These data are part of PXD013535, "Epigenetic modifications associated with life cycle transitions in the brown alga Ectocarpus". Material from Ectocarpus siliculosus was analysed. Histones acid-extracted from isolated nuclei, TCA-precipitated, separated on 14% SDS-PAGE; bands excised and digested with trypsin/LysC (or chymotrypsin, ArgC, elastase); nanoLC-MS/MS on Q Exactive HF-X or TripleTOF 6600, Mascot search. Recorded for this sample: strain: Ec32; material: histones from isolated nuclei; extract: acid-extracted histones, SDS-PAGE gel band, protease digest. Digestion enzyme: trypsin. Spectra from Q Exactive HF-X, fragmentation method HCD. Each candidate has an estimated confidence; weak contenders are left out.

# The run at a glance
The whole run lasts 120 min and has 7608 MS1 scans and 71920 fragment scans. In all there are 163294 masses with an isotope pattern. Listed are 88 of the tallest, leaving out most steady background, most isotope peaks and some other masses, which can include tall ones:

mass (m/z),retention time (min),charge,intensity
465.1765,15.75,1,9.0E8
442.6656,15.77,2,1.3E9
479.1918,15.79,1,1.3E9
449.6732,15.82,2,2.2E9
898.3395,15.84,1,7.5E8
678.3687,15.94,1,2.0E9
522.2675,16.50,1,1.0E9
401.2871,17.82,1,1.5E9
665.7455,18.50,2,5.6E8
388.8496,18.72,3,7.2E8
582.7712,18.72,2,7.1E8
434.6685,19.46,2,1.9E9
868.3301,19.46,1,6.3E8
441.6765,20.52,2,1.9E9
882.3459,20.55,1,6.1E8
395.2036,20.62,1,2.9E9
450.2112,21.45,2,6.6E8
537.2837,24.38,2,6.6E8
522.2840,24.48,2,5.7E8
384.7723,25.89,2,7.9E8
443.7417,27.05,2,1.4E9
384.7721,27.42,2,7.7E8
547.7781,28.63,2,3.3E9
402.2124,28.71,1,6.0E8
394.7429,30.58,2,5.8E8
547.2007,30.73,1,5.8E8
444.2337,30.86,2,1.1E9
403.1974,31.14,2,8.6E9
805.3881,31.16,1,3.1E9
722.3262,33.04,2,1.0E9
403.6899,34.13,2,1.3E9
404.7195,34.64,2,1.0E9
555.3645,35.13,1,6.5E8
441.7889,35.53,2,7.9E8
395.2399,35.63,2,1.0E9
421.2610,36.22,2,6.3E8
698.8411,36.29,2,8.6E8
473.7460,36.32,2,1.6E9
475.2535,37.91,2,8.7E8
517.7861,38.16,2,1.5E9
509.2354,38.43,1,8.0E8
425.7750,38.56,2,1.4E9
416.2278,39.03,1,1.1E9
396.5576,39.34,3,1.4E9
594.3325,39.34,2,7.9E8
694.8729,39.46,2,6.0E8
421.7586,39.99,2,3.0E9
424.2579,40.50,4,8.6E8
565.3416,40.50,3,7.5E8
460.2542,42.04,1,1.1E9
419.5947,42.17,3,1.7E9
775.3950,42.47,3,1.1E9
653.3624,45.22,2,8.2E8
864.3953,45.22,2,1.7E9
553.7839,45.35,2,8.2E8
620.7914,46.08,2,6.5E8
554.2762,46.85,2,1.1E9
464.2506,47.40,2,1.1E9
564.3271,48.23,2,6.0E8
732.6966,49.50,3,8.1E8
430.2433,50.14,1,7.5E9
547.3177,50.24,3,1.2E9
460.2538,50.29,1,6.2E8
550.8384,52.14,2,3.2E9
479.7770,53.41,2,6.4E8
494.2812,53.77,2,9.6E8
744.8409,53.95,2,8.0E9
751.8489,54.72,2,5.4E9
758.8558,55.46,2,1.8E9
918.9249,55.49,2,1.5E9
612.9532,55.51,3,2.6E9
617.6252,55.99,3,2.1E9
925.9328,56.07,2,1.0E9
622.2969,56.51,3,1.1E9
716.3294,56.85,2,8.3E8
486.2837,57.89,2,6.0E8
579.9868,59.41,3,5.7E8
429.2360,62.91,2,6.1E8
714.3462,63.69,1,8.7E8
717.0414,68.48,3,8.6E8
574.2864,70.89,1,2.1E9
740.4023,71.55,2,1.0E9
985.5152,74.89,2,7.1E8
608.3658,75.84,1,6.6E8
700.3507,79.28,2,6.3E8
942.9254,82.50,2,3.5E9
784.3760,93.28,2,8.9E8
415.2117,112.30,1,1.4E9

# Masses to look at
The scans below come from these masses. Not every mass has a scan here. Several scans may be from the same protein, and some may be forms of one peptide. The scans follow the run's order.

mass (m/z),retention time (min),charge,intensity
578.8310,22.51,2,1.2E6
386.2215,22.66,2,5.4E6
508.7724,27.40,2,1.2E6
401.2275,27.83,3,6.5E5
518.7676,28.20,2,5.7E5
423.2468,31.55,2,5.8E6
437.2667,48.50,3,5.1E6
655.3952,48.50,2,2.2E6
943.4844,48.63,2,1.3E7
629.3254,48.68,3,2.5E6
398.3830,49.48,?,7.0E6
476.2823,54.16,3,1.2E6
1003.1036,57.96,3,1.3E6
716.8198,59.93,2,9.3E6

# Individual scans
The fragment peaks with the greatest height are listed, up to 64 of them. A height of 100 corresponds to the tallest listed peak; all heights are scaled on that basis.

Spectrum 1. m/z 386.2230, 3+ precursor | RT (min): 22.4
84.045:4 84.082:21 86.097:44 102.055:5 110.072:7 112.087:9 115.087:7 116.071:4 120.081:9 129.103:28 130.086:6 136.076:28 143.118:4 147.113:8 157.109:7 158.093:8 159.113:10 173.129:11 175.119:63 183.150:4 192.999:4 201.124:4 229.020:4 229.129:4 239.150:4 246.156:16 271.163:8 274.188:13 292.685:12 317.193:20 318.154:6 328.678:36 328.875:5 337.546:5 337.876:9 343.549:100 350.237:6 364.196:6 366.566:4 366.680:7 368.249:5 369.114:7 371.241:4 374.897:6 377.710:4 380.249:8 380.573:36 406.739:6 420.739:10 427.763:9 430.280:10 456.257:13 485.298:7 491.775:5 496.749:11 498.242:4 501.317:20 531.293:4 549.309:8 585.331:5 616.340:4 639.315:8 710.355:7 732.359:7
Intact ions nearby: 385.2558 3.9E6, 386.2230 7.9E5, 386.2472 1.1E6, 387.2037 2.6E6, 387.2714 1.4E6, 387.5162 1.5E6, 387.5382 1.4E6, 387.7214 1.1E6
Top hit: RRVEDAIAAR (secure, 99%)
Peak annotations: 84.045 E-H2O immonium, 86.097 L/I immonium, 102.055 E immonium, 112.087 R-NH3 immonium, 157.109 b(2)++, 158.093 y(1)-NH3, 175.119 y(1), 229.129 y(2)-NH3, 246.156 y(2), 271.163 b(4)++, 317.193 y(3), 328.678 b(5)++, 364.196 b(6)++, 420.739 b(7)++, 430.280 y(4), 456.257 b(8)++, 491.775 b(9)++, 501.317 y(5), 616.340 y(6), 639.315 b(5)-NH3, 710.355 b(6)-NH3

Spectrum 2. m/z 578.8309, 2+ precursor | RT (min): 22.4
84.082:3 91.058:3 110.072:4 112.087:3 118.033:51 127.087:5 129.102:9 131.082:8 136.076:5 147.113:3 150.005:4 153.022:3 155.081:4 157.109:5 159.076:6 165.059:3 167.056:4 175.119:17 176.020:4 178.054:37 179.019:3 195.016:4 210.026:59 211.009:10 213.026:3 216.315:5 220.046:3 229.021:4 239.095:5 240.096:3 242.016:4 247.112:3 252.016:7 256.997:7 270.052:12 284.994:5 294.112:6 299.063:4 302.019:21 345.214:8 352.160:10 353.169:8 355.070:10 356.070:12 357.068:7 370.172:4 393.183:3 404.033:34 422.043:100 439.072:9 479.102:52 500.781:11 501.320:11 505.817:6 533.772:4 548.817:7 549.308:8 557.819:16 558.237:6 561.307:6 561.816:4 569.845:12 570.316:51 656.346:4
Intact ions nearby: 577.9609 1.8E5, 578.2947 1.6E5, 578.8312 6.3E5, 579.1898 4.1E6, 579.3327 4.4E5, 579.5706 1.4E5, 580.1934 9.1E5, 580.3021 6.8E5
Top hit: RRVEDAIAAR (probable, 90%)
Peak annotations: 112.087 R-NH3 immonium, 157.109 y(1)-H2O, 175.119 y(1), 500.781 y(9)++, 501.320 y(5), 570.316 parent-NH3++, 656.346 b(5)

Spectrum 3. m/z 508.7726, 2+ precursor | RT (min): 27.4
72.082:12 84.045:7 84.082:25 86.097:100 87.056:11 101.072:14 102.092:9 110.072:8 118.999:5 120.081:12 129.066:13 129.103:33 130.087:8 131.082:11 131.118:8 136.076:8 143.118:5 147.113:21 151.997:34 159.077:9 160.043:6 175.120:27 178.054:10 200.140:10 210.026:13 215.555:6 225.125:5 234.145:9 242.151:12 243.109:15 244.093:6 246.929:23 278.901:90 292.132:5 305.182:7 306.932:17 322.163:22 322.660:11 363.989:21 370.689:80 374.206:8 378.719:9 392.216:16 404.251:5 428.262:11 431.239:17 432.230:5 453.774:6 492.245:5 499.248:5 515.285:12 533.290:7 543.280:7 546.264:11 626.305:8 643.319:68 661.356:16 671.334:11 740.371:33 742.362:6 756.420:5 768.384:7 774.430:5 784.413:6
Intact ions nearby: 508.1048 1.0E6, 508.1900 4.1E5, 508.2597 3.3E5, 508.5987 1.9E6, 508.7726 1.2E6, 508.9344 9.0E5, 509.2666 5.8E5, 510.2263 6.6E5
Top hit: GANIQEVASK (secure, 99%)
Peak annotations: 72.082 V immonium, 84.045 E-H2O immonium, 84.082 K-NH3 immonium, 86.097 L/I immonium, 87.056 N immonium, 101.072 a(2), 129.066 b(2), 129.103 y(1)-H2O, 130.087 y(1)-NH3, 147.113 y(1), 234.145 y(2), 243.109 b(3), 305.182 y(3), 378.719 y(7)-H2O++, 404.251 y(4), 515.285 y(5)-H2O, 533.290 y(5), 661.356 y(6), 756.420 y(7)-H2O, 774.430 y(7)

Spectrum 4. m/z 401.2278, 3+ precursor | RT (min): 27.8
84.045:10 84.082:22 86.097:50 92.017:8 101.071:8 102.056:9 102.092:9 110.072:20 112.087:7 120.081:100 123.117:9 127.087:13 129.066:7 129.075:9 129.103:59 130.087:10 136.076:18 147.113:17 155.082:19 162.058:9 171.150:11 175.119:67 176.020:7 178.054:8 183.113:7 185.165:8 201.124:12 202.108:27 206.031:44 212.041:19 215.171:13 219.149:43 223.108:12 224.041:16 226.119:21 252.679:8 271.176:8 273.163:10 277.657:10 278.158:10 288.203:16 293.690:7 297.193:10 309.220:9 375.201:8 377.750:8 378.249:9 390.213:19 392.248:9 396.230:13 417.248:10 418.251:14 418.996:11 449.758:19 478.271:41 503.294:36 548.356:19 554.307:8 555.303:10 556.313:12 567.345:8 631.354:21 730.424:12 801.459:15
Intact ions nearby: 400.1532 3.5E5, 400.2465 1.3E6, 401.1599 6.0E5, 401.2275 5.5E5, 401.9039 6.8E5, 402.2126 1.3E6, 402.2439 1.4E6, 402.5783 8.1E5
Top hit: FVGPAVQKAER (secure, 99%)
Peak annotations: 84.045 E-H2O immonium, 84.082 K-NH3 immonium, 101.071 Q immonium, 102.056 E immonium, 112.087 R-NH3 immonium, 120.081 F immonium, 175.119 y(1), 219.149 a(2), 226.119 int GPA, 375.201 y(3), 449.758 b(9)++, 478.271 y(9)++, 503.294 y(4), 631.354 y(5), 730.424 y(6), 801.459 y(7)

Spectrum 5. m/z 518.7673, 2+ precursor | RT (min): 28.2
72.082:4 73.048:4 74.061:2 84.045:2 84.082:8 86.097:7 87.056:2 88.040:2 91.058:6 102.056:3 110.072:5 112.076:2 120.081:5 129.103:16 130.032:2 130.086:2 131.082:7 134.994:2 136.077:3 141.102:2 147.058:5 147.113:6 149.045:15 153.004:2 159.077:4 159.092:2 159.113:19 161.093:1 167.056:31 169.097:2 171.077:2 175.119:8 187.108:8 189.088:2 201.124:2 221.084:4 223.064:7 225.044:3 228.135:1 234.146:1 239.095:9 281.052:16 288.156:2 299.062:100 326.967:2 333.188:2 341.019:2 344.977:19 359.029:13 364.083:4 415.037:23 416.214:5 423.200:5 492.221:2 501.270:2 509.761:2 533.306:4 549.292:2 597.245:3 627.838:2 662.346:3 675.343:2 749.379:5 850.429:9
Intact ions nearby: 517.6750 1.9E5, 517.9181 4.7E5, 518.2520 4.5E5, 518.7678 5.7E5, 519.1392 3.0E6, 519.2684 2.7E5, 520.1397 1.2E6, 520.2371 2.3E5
Top hit: SVTSESLSAR (secure, 99%)
Peak annotations: 72.082 V immonium, 74.061 T immonium, 84.045 E-H2O immonium, 86.097 L/I immonium, 102.056 E immonium, 159.113 a(2), 169.097 b(2)-H2O, 175.119 y(1), 187.108 b(2), 288.156 b(3), 333.188 y(3), 509.761 parent-H2O++, 533.306 y(5), 662.346 y(6), 749.379 y(7), 850.429 y(8)

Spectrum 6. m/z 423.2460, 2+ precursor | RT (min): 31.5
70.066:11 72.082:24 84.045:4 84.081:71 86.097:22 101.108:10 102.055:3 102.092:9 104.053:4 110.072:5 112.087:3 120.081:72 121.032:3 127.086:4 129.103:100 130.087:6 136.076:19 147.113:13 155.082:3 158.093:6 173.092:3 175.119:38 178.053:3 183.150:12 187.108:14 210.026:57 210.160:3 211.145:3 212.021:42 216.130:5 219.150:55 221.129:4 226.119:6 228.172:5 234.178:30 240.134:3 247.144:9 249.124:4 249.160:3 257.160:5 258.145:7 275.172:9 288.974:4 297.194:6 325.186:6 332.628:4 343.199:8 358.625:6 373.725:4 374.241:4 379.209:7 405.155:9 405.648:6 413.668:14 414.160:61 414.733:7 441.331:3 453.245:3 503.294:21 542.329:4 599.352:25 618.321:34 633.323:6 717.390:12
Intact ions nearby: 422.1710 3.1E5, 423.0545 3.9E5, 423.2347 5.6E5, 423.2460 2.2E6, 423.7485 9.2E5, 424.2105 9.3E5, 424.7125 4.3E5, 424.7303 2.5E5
Compared with scan 4, this peptide measures about 356.18 Da lighter. Moved by the same mass: that scan's y(4) to 147.113 (y(1) here), y(5) to 275.172 (y(2) here), y(6) to 374.241 (y(3) here).
Top hit: FVGPAVQK (probable, 95%)
Peak annotations: 70.066 P immonium, 72.082 V immonium, 84.045 Q-NH3 immonium, 84.081 K-NH3 immonium, 101.108 K immonium, 120.081 F immonium, 129.103 y(1)-H2O, 130.087 y(1)-NH3, 147.113 y(1), 219.150 a(2), 226.119 int GPA, 247.144 b(2), 257.160 y(2)-H2O, 258.145 y(2)-NH3, 275.172 y(2), 325.186 int VGPA, 374.241 y(3), 414.733 parent-NH3++, 542.329 y(5), 599.352 y(6)

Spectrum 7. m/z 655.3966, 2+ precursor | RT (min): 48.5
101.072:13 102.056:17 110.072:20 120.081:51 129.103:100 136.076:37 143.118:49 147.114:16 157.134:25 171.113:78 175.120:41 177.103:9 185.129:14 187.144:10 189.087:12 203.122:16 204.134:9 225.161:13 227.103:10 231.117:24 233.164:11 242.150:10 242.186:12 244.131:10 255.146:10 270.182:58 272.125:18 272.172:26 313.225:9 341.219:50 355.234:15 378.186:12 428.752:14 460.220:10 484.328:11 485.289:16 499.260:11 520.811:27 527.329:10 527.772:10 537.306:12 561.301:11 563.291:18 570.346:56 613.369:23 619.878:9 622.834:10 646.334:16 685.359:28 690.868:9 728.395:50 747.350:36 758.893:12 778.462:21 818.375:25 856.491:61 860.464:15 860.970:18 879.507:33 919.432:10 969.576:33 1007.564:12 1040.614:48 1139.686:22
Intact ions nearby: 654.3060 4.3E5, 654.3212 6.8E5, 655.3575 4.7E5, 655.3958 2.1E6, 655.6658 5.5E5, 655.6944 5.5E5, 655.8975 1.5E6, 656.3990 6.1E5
Top hit: AVVALKDEVLPR (secure, 99%)
Peak annotations: 102.056 E immonium, 143.118 a(2), 157.134 int AL-CO, 171.113 b(2), 175.120 y(1), 185.129 int AL, 242.186 a(3), 244.131 int KD, 255.146 y(2)-NH3, 270.182 b(3), 272.172 y(2), 313.225 a(4), 341.219 b(4), 428.752 y(7)++, 484.328 y(4), 485.289 y(8)++, 520.811 y(9)++, 570.346 y(10)++, 613.369 y(5), 619.878 y(11)++, 728.395 y(6), 856.491 y(7), 969.576 y(8), 1040.614 y(9), 1139.686 y(10)

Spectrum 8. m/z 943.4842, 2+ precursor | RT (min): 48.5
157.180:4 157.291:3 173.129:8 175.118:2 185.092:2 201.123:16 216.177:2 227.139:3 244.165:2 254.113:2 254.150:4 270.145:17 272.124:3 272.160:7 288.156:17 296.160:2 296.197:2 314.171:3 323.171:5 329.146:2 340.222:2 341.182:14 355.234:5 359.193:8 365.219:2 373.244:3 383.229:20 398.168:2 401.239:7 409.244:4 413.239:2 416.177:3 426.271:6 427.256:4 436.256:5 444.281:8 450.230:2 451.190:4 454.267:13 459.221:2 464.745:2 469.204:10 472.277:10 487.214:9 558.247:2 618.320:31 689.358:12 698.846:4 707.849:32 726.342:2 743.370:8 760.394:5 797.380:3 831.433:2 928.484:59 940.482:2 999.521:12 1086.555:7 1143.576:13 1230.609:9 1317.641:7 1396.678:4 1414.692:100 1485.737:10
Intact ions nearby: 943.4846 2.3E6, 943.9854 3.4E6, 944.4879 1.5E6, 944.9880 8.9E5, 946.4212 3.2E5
Top hit: SLSLAPSSGSAPAAAPASTSR (secure, 99%)
Peak annotations: 173.129 a(2), 175.118 y(1), 185.092 int PS, 201.123 b(2), 254.113 int PSS-H2O, 254.150 int SLA-H2O, 270.145 b(3)-H2O, 272.124 int PSS, 272.160 int SLA, 288.156 b(3), 329.146 int PSSG, 373.244 a(4), 383.229 b(4)-H2O, 401.239 b(4), 416.177 int PSSGS, 444.281 a(5), 450.230 y(4), 454.267 b(5)-H2O, 464.745 y(10)++, 472.277 b(5), 487.214 int PSSGSA, 618.320 y(6), 689.358 y(7), 698.846 y(16)-H2O++, 707.849 y(16)++, 743.370 y(17)++, 760.394 y(8), 831.433 y(9), 928.484 y(10), 940.482 b(11)-H2O, 999.521 y(11), 1086.555 y(12), 1143.576 y(13), 1230.609 y(14), 1317.641 y(15), 1396.678 y(16)-H2O, 1414.692 y(16), 1485.737 y(17)

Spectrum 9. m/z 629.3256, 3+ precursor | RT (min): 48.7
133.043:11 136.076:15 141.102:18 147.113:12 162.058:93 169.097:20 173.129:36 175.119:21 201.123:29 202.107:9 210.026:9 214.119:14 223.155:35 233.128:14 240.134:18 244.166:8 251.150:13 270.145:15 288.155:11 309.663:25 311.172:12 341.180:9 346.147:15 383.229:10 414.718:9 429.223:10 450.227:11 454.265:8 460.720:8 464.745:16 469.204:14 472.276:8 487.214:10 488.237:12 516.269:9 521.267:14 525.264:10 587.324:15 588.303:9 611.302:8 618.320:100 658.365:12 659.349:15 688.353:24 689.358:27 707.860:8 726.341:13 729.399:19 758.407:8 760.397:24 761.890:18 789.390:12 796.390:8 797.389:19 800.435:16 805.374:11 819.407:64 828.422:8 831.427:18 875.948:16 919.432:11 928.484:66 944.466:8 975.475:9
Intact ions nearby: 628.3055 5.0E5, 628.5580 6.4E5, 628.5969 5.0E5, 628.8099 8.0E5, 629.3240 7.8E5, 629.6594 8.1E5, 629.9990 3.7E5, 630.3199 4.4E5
Same neutral mass as scan 8, in a different charge state and at about the same time. Recurring here: scan 8's y(1), y(4), y(6), y(7), y(8), y(9), y(10) and y(10)++.
Top hit: SLSLAPSSGSAPAAAPASTSR (secure, 99%)
Peak annotations: 173.129 a(2), 175.119 y(1), 201.123 b(2), 214.119 int AAA, 240.134 int APA, 270.145 b(3)-H2O, 288.155 b(3), 309.663 y(6)++, 311.172 int APAA, 383.229 b(4)-H2O, 450.227 y(4), 454.265 b(5)-H2O, 464.745 y(10)++, 472.276 b(5), 487.214 int PSSGSA, 521.267 y(5), 618.320 y(6), 689.358 y(7), 760.397 y(8), 831.427 y(9), 928.484 y(10)

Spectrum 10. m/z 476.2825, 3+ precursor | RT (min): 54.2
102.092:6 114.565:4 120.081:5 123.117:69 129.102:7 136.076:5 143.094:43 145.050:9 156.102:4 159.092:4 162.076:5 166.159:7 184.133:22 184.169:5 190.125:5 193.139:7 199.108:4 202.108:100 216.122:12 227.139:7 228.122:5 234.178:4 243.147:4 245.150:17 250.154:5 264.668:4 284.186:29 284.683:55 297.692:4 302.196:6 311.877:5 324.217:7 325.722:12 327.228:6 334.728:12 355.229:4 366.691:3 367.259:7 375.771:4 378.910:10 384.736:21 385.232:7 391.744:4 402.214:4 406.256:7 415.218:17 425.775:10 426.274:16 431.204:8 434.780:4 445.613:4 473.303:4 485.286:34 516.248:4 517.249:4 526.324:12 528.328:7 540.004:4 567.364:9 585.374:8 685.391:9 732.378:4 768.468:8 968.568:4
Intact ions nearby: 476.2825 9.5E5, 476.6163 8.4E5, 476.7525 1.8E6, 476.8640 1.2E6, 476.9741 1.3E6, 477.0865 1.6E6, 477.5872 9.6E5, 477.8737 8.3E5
Top hit: WYIHIAAIKGVR (uncertain, 55%); else QAVSLLNRIVGEK (outside chance, 10%); else something else (outside chance, 35%)
The fragments do not clearly separate these candidates.
Peak annotations, taking the likeliest candidate: 136.076 Y immonium, 159.092 W immonium

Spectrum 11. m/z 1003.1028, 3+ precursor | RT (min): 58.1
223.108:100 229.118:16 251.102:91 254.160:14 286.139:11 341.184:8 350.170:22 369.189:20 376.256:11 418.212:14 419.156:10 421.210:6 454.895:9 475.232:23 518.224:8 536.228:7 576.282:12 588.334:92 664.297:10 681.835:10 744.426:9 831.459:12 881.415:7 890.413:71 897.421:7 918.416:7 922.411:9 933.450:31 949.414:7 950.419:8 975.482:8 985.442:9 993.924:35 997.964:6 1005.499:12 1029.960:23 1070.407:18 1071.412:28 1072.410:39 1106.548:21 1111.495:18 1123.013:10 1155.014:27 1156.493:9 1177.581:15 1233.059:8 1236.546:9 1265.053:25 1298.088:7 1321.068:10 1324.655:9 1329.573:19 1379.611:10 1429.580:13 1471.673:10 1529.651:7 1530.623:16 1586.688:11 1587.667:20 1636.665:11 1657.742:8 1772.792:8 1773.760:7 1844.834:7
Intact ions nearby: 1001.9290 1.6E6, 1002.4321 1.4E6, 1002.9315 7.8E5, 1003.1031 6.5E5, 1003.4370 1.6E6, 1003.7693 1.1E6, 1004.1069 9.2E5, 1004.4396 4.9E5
Top hit: SYVEGYSYSQADADM(ox)FATC(cam)SGVPDK(me)TK (probable, 85%); else SYVEGYSYSQADADM(ox)FATC(cam)SGVPDKTK(me) (outside chance, 10%)
Localization is not certain.
Peak annotations, taking the likeliest candidate: 223.108 a(2), 229.118 int VE, 251.102 b(2), 286.139 int VEG, 350.170 b(3), 518.224 b(5)-H2O, 536.228 b(5), 890.413 y(17)-CH4SO++, 922.411 y(17)++, 997.964 y(19)-CH4SO++, 1005.499 y(9), 1029.960 y(19)++, 1106.548 y(10), 1111.495 y(20)++, 1123.013 y(21)-CH4SO++, 1155.014 y(21)++, 1177.581 y(11), 1236.546 y(22)++, 1265.053 y(23)++, 1321.068 y(24)-NH3++, 1324.655 y(12), 1329.573 y(24)++, 1471.673 y(13), 1586.688 y(14), 1657.742 y(15), 1772.792 y(16)

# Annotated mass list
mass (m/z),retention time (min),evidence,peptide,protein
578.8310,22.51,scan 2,RRVEDAIAAR,Uncharacterized protein (D8LJB3)
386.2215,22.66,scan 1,RRVEDAIAAR,Uncharacterized protein (D8LJB3)
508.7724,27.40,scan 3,GANIQEVASK,"PUB domain, zinc finger protein Thioredoxin (D7G613)"
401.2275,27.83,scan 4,FVGPAVQKAER,Uncharacterized protein (D8LJB3)
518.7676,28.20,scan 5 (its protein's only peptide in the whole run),SVTSESLSAR,Plastid-lipid associated protein PAP / fibrillin family protein (D7FZ57) (rests on one peptide)
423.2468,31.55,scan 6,FVGPAVQK,Uncharacterized protein (D8LJB3)
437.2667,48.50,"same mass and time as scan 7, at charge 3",AVVALKDEVLPR,Uncharacterized protein (D8LJB3)
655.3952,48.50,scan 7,AVVALKDEVLPR,Uncharacterized protein (D8LJB3)
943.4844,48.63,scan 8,SLSLAPSSGSAPAAAPASTSR,EEF1Bbeta
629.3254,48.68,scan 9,SLSLAPSSGSAPAAAPASTSR,EEF1Bbeta
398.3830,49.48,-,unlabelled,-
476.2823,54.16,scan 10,WYIHIAAIKGVR (uncertain),"EEF1Bbeta, if the peptide is right"
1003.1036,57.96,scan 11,SYVEGYSYSQADADM(ox)FATC(cam)SGVPDK(me)TK (site uncertain),EEF1Bbeta
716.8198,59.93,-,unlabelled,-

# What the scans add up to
- Scans 1, 2, 4, 6 and 7: 4 peptides of Uncharacterized protein (Esi_0024_0181, D8LJB3). These scans cover residues 268-278, 294-305 and 319-328 of its 349 residues.
- Scans 8, 9 and 11: 2 peptides of Eukaryotic elongation factor-1 B beta (EEF1Bbeta, D8LPS7). These scans cover residues 24-50 and 69-89 of its 232 residues. Scan 10 may belong here too.